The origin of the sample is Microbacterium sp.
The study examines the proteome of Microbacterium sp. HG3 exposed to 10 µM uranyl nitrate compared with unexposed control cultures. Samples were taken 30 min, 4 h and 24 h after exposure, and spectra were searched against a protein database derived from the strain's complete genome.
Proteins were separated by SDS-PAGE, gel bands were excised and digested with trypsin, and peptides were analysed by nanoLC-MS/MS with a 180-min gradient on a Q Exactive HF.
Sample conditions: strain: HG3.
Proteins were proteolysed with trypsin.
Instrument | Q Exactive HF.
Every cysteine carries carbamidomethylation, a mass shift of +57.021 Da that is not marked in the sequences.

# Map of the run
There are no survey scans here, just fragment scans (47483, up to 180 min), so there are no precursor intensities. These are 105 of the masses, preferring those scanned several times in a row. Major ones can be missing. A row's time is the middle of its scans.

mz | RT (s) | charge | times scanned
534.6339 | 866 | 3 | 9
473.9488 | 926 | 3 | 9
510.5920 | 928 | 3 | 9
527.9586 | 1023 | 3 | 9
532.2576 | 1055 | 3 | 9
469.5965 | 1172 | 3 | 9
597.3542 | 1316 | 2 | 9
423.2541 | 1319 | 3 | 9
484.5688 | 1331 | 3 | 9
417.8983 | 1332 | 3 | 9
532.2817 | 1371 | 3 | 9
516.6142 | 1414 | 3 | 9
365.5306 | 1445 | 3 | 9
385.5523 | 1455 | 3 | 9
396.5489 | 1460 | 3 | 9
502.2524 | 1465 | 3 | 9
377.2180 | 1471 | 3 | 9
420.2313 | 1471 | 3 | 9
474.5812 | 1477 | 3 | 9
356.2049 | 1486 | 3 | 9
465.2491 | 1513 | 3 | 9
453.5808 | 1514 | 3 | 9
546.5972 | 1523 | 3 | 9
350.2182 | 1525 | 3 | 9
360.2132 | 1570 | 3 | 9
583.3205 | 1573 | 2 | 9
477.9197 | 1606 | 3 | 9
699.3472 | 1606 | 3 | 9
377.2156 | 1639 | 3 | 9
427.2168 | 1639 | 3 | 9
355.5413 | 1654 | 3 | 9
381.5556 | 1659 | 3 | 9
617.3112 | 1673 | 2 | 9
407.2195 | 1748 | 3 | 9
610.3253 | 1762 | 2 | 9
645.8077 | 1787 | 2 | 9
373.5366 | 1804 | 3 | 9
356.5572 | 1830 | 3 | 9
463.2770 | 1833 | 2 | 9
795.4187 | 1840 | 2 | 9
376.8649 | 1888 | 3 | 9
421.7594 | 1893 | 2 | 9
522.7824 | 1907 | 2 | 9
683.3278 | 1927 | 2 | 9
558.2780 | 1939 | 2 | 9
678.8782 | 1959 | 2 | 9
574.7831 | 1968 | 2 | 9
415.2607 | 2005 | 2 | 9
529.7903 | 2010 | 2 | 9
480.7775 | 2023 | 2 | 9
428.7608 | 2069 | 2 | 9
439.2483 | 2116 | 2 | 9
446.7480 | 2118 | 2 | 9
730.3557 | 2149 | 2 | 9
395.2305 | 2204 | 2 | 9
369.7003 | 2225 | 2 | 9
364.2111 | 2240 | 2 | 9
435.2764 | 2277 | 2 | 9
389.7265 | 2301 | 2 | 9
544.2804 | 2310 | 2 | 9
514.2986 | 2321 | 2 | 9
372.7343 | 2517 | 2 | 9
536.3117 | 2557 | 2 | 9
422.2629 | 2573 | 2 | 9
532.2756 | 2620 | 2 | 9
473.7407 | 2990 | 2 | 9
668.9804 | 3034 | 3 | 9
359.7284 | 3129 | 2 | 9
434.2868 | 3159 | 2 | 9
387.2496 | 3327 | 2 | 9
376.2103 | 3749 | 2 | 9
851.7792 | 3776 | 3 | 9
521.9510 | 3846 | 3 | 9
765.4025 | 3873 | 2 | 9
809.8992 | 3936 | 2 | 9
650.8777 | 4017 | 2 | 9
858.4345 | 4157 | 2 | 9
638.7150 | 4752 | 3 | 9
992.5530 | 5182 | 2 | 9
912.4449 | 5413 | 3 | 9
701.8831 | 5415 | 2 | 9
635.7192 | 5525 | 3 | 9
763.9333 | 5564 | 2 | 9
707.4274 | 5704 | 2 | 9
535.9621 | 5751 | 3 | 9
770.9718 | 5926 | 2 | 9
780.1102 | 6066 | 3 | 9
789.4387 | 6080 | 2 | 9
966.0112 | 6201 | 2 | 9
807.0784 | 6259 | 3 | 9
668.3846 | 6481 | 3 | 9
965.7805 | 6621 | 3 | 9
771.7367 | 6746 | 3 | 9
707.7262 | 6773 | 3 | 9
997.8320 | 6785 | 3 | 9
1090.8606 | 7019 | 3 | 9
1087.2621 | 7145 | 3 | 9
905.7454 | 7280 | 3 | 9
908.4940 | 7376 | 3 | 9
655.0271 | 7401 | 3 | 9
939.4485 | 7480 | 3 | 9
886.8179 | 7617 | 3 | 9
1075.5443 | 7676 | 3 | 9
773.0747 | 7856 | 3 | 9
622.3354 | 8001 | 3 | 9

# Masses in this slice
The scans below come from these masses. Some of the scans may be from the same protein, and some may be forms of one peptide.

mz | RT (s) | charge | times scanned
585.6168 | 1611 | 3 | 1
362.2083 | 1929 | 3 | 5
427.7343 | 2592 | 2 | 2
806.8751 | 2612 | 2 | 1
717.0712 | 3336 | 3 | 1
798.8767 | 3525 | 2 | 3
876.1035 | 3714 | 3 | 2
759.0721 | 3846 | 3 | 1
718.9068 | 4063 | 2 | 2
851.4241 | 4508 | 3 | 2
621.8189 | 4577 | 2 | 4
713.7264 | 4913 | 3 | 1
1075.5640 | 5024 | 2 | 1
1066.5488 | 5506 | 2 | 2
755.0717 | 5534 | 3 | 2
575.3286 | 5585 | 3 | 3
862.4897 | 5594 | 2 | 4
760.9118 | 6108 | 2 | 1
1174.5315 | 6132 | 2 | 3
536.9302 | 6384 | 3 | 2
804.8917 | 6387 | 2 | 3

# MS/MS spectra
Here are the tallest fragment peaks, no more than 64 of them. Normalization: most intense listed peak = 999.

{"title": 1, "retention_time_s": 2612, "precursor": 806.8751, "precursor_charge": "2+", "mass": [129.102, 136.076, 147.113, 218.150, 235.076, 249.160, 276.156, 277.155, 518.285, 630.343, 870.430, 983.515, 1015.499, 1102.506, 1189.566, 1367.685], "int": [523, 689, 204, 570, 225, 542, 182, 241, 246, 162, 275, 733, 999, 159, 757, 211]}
Peak identities: y1 (147.113); y2 (276.156); y4 (518.285); y9 (1015.499); y11 (1189.566); b2 (277.155); y1-H2O (129.102); a2 (249.160); int(M(+15.99)S) (235.076); Imm-Y (136.076)
Best hit: IYM(+15.99)SSPDVGELEEK - near certain, 99%

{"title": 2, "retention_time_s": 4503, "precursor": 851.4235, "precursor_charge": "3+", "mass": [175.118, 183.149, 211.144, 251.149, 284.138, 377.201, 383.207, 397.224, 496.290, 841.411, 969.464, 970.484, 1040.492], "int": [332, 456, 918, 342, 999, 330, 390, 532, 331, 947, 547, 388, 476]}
Peak identities: y3 (377.201); y7 (841.411); y9 (969.464); y10 (1040.492); b2 (211.144); b3 (397.224); b4 (496.290); a2 (183.149); int(HL) (251.149); int(PW) (284.138); int(PWV) (383.207)
Best hit: IPWVHLDIAGSGEHAGAPYGFTEK - very likely, 90%
Source protein: Probable cytosol aminopeptidase (pepA, A0AAJ5VE59, Microbacterium maritypicum)

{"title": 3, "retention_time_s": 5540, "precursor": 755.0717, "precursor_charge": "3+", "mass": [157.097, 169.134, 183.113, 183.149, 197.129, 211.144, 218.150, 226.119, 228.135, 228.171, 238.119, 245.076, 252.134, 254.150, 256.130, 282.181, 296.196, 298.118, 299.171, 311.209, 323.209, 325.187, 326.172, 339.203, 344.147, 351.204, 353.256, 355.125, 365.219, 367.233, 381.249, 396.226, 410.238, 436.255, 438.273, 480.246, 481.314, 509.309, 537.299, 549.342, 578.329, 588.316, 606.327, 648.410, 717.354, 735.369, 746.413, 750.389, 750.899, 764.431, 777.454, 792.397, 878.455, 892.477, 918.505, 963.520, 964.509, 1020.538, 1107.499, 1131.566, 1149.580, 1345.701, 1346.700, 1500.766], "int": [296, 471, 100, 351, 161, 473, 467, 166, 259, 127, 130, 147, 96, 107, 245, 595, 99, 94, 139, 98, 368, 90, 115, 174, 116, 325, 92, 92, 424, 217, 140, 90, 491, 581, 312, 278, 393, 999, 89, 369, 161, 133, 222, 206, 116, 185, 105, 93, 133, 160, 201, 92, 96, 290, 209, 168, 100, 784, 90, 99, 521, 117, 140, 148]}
Peak identities: y2 (218.150); y3 (365.219); y3++ (183.113); y4 (436.255); y5 (549.342); y6 (648.410); y7 (777.454); y8 (892.477); y9 (963.520); y10 (1020.538); y11 (1149.580); y13 (1345.701); y15++ (750.389); b2 (157.097); b3 (228.135); b4 (325.187); b5 (438.273); b6 (509.309); b9 (764.431); b11 (918.505); y11-H2O (1131.566); y16-NH3++ (792.397); b9-H2O (746.413); a6 (481.314); int(PV-CO) (169.134); int(PL-CO) (183.149); int(PV) (197.129); int(PL) (211.144); int(GAP) (226.119); int(PGT-H2O) (238.119); int(DE) (245.076); int(PGP) (252.134); int(GPV) (254.150); int(PGT) (256.130); int(APL) (282.181); int(PVE) (326.172); int(GAPL) (339.203); int(DEV) (344.147); int(PGPV) (351.204); int(PGPVE) (480.246); y13 13C (1346.700)
Best hit: VGAPLAPGTPGPVEGADEVIAFAK - near certain, 99%
Source protein: ATP-grasp domain-containing protein (NMQ05_06350, A0ACD4B9M2, Microbacterium maritypicum)

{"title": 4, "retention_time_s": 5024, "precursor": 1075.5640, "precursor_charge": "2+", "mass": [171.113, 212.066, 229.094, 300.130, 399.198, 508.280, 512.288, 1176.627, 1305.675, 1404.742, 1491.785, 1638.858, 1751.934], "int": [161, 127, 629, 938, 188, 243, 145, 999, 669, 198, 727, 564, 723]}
Peak identities: y10 (1176.627); y11 (1305.675); y12 (1404.742); y13 (1491.785); y14 (1638.858); y15 (1751.934); b2 (229.094); b3 (300.130); b4 (399.198); b5 (512.288); b2-NH3 (212.066); int(AV) (171.113)
Best hit: NNAVLFSVEPVQTTQYIAR - very likely, 90%
Source protein: Proteinase (E5RKI3, Microbacterium maritypicum)

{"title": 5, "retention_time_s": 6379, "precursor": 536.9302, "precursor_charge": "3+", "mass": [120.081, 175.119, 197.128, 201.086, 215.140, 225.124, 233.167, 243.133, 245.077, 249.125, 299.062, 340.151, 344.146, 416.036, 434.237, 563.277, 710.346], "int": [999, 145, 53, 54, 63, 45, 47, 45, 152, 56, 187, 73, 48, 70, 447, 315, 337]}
Peak identities: y1 (175.119); y4 (434.237); y5 (563.277); y6 (710.346); b2 (243.133); b2-H2O (225.124); b3-H2O (340.151); a2 (215.140); int(AE) (201.086); int(DE) (245.077); int(DEV) (344.146); Imm-F (120.081)
Best hit: ELDEVAELFESATR - very likely, 90%
Source protein: ATP-grasp domain-containing protein (NMQ05_06350, A0ACD4B9M2, Microbacterium maritypicum)

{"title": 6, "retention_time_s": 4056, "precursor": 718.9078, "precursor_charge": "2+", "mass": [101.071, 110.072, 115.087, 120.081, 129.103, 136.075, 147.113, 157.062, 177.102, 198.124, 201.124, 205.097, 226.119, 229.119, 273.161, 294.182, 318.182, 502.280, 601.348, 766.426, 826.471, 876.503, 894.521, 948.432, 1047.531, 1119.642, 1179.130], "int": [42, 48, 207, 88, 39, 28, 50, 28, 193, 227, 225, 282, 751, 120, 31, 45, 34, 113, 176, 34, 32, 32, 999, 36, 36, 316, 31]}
Peak identities: y1 (147.113); y2 (294.182); y8 (894.521); y10 (1119.642); b2 (205.097); b3 (318.182); y1-H2O (129.103); a2 (177.102); int(PQ-CO) (198.124); int(PQ) (226.119); int(PGPIH) (502.280); int(PGPIHV) (601.348); Imm-Q (101.071); Imm-H (110.072); Imm-F (120.081)
Best hit: GFLPQPGPIHVFK - very likely, 90%
Source protein: ATP-grasp domain-containing protein (NMQ05_06350, A0ACD4B9M2, Microbacterium maritypicum)

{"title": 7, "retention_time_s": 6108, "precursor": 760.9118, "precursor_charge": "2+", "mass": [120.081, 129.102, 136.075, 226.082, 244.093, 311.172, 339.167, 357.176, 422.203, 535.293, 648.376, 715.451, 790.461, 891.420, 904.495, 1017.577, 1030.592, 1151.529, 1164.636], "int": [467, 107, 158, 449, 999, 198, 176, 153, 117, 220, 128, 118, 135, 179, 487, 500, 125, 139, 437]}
Peak identities: y4 (422.203); y5 (535.293); y6 (648.376); y8 (790.461); y9 (904.495); y10 (1017.577); y11 (1164.636); b2 (244.093); b3 (357.176); y1-H2O (129.102); b2-H2O (226.082); b3-H2O (339.167); Imm-F (120.081)
Best hit: ENIFLNAAILGMSK - near certain, 99%

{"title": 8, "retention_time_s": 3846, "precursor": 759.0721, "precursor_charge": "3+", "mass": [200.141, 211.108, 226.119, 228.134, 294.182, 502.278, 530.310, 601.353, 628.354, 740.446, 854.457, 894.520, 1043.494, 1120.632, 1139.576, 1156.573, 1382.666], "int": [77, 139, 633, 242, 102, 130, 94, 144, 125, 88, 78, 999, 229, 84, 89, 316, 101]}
Relative to scan 6, this peptide measures about 838.39 Da heavier. Recurring here: that scan's y2 and y8. Moved by the same mass: that scan's b2 to 1043.494 (b10 here), b3 to 1156.573 (b11 here).
Peak identities: y2 (294.182); y4 (530.310); y6 (740.446); y8 (894.520); b2 (228.134); b10 (1043.494); b11 (1156.573); b2-NH3 (211.108); a2 (200.141); int(PQ) (226.119); int(PGPIH) (502.278); int(PGRGFL) (628.354)
Best hit: INGEDPGRGFLPQPGPIHVFK - very likely, 90%
Source protein: ATP-grasp domain-containing protein (NMQ05_06350, A0ACD4B9M2, Microbacterium maritypicum)

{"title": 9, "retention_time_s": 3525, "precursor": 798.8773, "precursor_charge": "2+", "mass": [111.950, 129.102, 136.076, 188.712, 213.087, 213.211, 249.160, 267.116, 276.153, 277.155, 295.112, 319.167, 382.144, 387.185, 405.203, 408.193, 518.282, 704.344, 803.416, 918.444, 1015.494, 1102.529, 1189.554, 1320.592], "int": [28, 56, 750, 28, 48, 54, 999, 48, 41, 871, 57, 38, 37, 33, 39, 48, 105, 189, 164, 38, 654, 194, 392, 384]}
Relative to scan 1, this peptide measures about 16.00 Da lighter. Recurring here: that scan's b2, y2, y4, y9 and y11.
Peak identities: y2 (276.153); y3 (405.203); y4 (518.282); y6 (704.344); y7 (803.416); y8 (918.444); y9 (1015.494); y10 (1102.529); y11 (1189.554); y12 (1320.592); b2 (277.155); b3 (408.193); y1-H2O (129.102); y3-H2O (387.185); a2 (249.160); int(PD) (213.087); int(YM-CO) (267.116); int(YM) (295.112); int(YMS) (382.144); Imm-Y (136.076)
Best hit: IYMSSPDVGELEEK - near certain, 99%

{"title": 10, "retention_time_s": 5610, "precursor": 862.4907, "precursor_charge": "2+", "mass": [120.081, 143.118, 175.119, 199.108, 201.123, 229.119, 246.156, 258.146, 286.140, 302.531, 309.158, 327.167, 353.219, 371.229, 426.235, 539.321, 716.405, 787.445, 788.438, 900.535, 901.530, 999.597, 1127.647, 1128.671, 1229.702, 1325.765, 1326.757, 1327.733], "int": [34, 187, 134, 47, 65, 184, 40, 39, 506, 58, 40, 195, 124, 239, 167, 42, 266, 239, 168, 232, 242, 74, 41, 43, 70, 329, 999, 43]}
Peak identities: y1 (175.119); y2 (246.156); y7 (716.405); y8 (787.445); y9 (900.535); y10 (999.597); y11 (1127.647); y13 (1325.765); b2 (229.119); b3 (286.140); a2 (201.123); a3 (258.146); int(PT) (199.108); int(PTQ-H2O) (309.158); int(PTQ) (327.167); int(PTQV) (426.235); int(PTQVL) (539.321)
Best hit: LDGIPTQVLAGALTQAR - near certain, 99%

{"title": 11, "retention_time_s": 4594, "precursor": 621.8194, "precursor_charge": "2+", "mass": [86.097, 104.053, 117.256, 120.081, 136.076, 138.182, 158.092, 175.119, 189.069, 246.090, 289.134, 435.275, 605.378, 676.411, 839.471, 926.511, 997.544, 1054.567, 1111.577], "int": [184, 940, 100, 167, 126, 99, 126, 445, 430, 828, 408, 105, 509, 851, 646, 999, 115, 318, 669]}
Peak identities: y1 (175.119); y3 (435.275); y5 (605.378); y6 (676.411); y7 (839.471); y8 (926.511); y9 (997.544); y10 (1054.567); y11 (1111.577); b2 (189.069); b3 (246.090); y1-NH3 (158.092); Imm-L/I (86.097); Imm-M (104.053); Imm-F (120.081); Imm-Y (136.076)
Best hit: MGGASYAGLFLR - near certain, 99%
Source protein: Probable cytosol aminopeptidase (pepA, A0AAJ5VE59, Microbacterium maritypicum)

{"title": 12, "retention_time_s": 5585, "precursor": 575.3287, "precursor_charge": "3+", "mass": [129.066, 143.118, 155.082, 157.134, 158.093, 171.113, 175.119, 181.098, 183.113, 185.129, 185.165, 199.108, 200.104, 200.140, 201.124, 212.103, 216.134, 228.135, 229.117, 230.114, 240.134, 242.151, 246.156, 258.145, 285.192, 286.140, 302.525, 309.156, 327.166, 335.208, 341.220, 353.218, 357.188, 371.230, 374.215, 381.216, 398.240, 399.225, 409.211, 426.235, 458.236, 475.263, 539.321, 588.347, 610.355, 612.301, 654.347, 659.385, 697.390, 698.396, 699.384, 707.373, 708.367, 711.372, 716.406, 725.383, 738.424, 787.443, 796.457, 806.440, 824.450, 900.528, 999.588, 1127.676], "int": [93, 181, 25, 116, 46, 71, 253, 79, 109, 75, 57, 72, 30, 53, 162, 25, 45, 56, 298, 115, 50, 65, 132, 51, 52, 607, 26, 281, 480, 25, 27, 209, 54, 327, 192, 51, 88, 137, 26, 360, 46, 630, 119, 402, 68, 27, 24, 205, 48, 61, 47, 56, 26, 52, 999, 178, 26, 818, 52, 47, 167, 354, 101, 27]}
The same neutral mass as scan 10, at another charge and at about the same time. The peaks in common include scan 10's b2, b3, y1, y2, y7, y8, y9 and y10.
Peak identities: y1 (175.119); y2 (246.156); y3 (374.215); y4 (475.263); y5 (588.347); y6 (659.385); y7 (716.406); y8 (787.443); y9 (900.528); y10 (999.588); b2 (229.117); b3 (286.140); b4 (399.225); b7 (725.383); b8 (824.450); y1-NH3 (158.093); y3-NH3 (357.188); y4-NH3 (458.236); y7-H2O (698.396); y7-NH3 (699.384); b4-H2O (381.216); b7-H2O (707.373); b8-H2O (806.440); a2 (201.124); a3 (258.145); a4 (371.230); a7 (697.390); a8 (796.457); int(AG) (129.066); int(GI-CO) (143.118); int(LA-CO) (157.134); int(GI) (171.113); int(PT-H2O) (181.098); int(LA) (185.129); int(PT) (199.108); int(QA) (200.104); int(QV-CO) (200.140); int(TQ-H2O) (212.103); int(QV) (228.135); int(TQ) (230.114); int(LAG) (242.151); int(PTQ-H2O) (309.156); int(PTQ) (327.166); int(QVL) (341.220); int(PTQV) (426.235); int(PTQVL) (539.321); int(PTQVLA) (610.355)
Best hit: LDGIPTQVLAGALTQAR - near certain, 99%

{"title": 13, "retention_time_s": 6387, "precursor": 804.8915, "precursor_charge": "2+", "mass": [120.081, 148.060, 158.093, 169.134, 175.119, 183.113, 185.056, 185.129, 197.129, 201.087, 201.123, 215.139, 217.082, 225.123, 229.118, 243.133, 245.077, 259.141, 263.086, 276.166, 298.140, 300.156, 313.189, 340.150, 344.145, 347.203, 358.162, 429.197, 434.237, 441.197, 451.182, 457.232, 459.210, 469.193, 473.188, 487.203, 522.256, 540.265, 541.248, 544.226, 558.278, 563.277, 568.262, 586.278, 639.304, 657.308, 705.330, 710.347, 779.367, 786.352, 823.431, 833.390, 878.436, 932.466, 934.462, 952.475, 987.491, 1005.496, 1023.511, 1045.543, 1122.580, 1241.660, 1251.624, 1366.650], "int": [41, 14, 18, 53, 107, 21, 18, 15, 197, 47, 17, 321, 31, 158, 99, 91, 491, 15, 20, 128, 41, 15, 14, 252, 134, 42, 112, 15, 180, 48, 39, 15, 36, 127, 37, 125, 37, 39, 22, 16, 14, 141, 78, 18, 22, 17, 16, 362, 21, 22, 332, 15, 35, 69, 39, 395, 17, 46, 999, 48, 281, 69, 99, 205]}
Same neutral mass as scan 5, in a different charge state and at about the same time. Shared peaks include scan 5's b2, y1, y4, y5 and y6.
Peak identities: y1 (175.119); y2 (276.166); y3 (347.203); y4 (434.237); y5 (563.277); y6 (710.347); y7 (823.431); y8 (952.475); y9 (1023.511); y10 (1122.580); y11 (1251.624); y12 (1366.650); b2 (243.133); b3 (358.162); b4 (487.203); b6 (657.308); b7 (786.352); y1-NH3 (158.093); y2-NH3 (259.141); y8-H2O (934.462); y9-H2O (1005.496); b2-H2O (225.123); b3-H2O (340.150); b4-H2O (469.193); b5-H2O (568.262); b6-H2O (639.304); a2 (215.139); a4 (459.210); int(AE) (201.087); int(LD-CO) (201.123); int(ES) (217.082); int(LD) (229.118); int(DE) (245.077); int(EVA) (300.156); int(DEV) (344.145); int(EVAE) (429.197); int(LDEV) (457.232); Imm-F (120.081)
Best hit: ELDEVAELFESATR - near certain, 99%
Source protein: ATP-grasp domain-containing protein (NMQ05_06350, A0ACD4B9M2, Microbacterium maritypicum)

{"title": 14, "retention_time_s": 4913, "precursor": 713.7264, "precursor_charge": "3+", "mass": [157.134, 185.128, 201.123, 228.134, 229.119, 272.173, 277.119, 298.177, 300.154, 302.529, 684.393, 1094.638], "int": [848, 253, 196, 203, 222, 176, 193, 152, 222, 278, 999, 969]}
Peak identities: y5 (684.393); y9 (1094.638); b2 (185.128); b3 (300.154); a2 (157.134); int(TV) (201.123); int(VAG) (228.134); int(LD) (229.119); int(EF) (277.119); int(PTV) (298.177)
Best hit: ALDEFEVAGLPTVIPFHRK - long shot, 30%; ALDEFEVAGLPTVLPFHRK - long shot, 30%
Source protein: ATP-grasp domain-containing protein (NMQ05_06350, A0ACD4B9M2, Microbacterium maritypicum), if the peptide is right

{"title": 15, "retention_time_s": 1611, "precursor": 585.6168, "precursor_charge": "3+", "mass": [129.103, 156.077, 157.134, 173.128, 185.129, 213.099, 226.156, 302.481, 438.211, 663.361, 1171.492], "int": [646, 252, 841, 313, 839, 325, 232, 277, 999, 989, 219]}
Peak identities: y1 (156.077); y2 (213.099); y4 (438.211); y6 (663.361); b2 (185.129); a2 (157.134); int(PK) (226.156)
Best hit: IAAGGTIDYDDPKPQGH - very likely, 90%
Source protein: ATP-grasp domain-containing protein (NMQ05_06350, A0ACD4B9M2, Microbacterium maritypicum)

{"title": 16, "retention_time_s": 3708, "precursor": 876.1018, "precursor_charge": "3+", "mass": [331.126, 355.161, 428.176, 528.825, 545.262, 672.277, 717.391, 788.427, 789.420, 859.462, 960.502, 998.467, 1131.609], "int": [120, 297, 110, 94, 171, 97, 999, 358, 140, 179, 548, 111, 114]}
Peak identities: y7 (717.391); y8 (788.427); y9 (859.462); y10 (960.502); b3 (331.126); b5 (545.262); b9 (998.467); int(PEQ) (355.161); int(PGSAD) (428.176)
Best hit: SNELTPEQVPGSADAAVTAAPSTGSIR - very likely, 90%

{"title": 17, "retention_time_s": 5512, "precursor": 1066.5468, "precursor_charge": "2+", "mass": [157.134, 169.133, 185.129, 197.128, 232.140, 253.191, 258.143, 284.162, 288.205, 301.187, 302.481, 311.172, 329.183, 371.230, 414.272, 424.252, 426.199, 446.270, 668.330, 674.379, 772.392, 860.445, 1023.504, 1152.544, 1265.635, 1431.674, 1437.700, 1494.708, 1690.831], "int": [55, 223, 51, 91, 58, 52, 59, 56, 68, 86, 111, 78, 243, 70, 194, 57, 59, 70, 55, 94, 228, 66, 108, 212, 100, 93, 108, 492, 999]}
Peak identities: y2 (232.140); y4 (446.270); y6 (674.379); y8 (860.445); y9 (1023.504); y10 (1152.544); y11 (1265.635); y13 (1437.700); y14 (1494.708); y16 (1690.831); b2 (185.129); b4 (329.183); y7-NH3 (772.392); b4-H2O (311.172); b5-H2O (424.252); a2 (157.134); a4 (301.187); int(PV-CO) (169.133); int(PV) (197.128); int(SGL) (258.143); int(VTLG) (371.230); int(PVGGD) (426.199)
Best hit: LASGLPVGGDLEYADEVTLGR - near certain, 99%
Source protein: Recombination mediator RecR (recR, A0ACD4B3I4, Microbacterium maritypicum)

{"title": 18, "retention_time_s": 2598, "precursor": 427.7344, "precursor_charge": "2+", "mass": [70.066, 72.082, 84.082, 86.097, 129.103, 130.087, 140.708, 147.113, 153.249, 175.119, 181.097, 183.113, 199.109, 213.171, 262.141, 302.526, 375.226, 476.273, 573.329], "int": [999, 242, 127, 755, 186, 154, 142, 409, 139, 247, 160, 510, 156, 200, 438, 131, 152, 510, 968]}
Peak identities: y1 (147.113); y2 (262.141); y3 (375.226); y4 (476.273); y5 (573.329); y1-H2O (129.103); y1-NH3 (130.087); a2 (183.113); int(PT-H2O) (181.097); int(PT) (199.109); Imm-P (70.066); Imm-V (72.082); Imm-K-NH3 (84.082); Imm-L/I (86.097)
Best hit: (-17.03)-QVAPTLDK - near certain, 99%

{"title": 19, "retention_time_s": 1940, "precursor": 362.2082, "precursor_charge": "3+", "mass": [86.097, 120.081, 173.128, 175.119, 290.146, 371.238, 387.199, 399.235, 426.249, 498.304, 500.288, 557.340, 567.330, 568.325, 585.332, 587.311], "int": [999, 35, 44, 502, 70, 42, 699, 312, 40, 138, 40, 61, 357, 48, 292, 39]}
Peak identities: y1 (175.119); y2 (290.146); y3 (387.199); y4 (500.288); y5 (587.311); b3 (399.235); b4 (498.304); b5 (585.332); b5-H2O (567.330); a3 (371.238); a5 (557.340); Imm-L/I (86.097)
Best hit: RLEVSLPDR - near certain, 99%
Source protein: ATP-grasp domain-containing protein (NMQ05_06350, A0ACD4B9M2, Microbacterium maritypicum)

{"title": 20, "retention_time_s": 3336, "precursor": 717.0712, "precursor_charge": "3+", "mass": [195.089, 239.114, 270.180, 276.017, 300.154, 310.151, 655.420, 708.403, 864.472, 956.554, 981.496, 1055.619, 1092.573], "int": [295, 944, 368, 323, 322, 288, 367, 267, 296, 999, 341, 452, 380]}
Peak identities: y6 (655.420); y9 (956.554); y10 (1055.619); b2 (239.114); b3 (310.151); b7 (708.403); b10 (981.496); int(GLV) (270.180); int(EGL) (300.154)
Best hit: THAATLISEGLVSVDGRPVVK - very likely, 90%

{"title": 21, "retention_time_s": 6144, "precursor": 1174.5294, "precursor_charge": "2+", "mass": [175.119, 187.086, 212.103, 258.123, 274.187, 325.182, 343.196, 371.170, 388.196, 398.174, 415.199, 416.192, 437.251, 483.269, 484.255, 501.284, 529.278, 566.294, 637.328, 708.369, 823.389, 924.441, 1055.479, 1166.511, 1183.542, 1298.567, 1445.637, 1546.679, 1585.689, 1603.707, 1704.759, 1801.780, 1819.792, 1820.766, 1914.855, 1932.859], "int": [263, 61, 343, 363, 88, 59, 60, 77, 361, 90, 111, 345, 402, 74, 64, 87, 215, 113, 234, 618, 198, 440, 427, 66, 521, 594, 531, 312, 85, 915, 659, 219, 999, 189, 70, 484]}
Peak identities: y1 (175.119); y2 (274.187); y3 (437.251); y4 (566.294); y5 (637.328); y6 (708.369); y7 (823.389); y8 (924.441); y9 (1055.479); y10 (1183.542); y11 (1298.567); y12 (1445.637); y13 (1546.679); y14 (1603.707); y15 (1704.759); y16 (1819.792); y17 (1932.859); b4 (416.192); b5 (529.278); y10-NH3 (1166.511); y14-H2O (1585.689); y16-H2O (1801.780); y17-H2O (1914.855); b3-H2O (212.103); a4 (388.196); a5 (501.284); int(AW) (258.123); int(WLD) (415.199)
Best hit: GTAWLDTGTFDQMTDAAEYVR - near certain, 99%

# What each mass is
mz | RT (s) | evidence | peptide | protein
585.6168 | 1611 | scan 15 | IAAGGTIDYDDPKPQGH | ATP-grasp domain-containing protein (A0ACD4B9M2)
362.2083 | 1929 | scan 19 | RLEVSLPDR | ATP-grasp domain-containing protein (A0ACD4B9M2)
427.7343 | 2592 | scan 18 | (-17.03)-QVAPTLDK | -
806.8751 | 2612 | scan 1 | IYM(+15.99)SSPDVGELEEK | -
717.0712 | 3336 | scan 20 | THAATLISEGLVSVDGRPVVK | -
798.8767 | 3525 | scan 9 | IYMSSPDVGELEEK | -
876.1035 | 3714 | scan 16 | SNELTPEQVPGSADAAVTAAPSTGSIR | -
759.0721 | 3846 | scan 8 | INGEDPGRGFLPQPGPIHVFK | ATP-grasp domain-containing protein (A0ACD4B9M2)
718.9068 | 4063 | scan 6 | GFLPQPGPIHVFK | ATP-grasp domain-containing protein (A0ACD4B9M2)
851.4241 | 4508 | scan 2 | IPWVHLDIAGSGEHAGAPYGFTEK | pepA
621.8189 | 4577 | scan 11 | MGGASYAGLFLR | pepA
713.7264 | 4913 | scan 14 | ALDEFEVAGLPTVIPFHRK (only a guess) | ATP-grasp domain-containing protein (A0ACD4B9M2), if the peptide is right
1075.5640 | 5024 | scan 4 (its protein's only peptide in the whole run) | NNAVLFSVEPVQTTQYIAR | Proteinase (E5RKI3) (rests on one peptide)
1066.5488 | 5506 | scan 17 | LASGLPVGGDLEYADEVTLGR | recR
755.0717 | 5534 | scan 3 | VGAPLAPGTPGPVEGADEVIAFAK | ATP-grasp domain-containing protein (A0ACD4B9M2)
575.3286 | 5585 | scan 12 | LDGIPTQVLAGALTQAR | -
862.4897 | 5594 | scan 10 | LDGIPTQVLAGALTQAR | -
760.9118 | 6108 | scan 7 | ENIFLNAAILGMSK | -
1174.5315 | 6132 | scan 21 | GTAWLDTGTFDQMTDAAEYVR | -
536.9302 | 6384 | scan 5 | ELDEVAELFESATR | ATP-grasp domain-containing protein (A0ACD4B9M2)
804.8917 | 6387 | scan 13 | ELDEVAELFESATR | ATP-grasp domain-containing protein (A0ACD4B9M2)

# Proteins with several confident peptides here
- Scans 2 and 11: 2 peptides of Probable cytosol aminopeptidase (pepA, A0AAJ5VE59, Microbacterium maritypicum). These scans cover residues 420-431 and 446-469 of its 490 residues.
- Scans 3, 5, 6, 8, 13, 15 and 19: 6 peptides of ATP-grasp domain-containing protein (NMQ05_06350, A0ACD4B9M2, Microbacterium maritypicum). These scans cover residues 128-151, 175-188, 317-333, 339-359 and 480-488 of its 588 residues. Scan 14 may belong here too.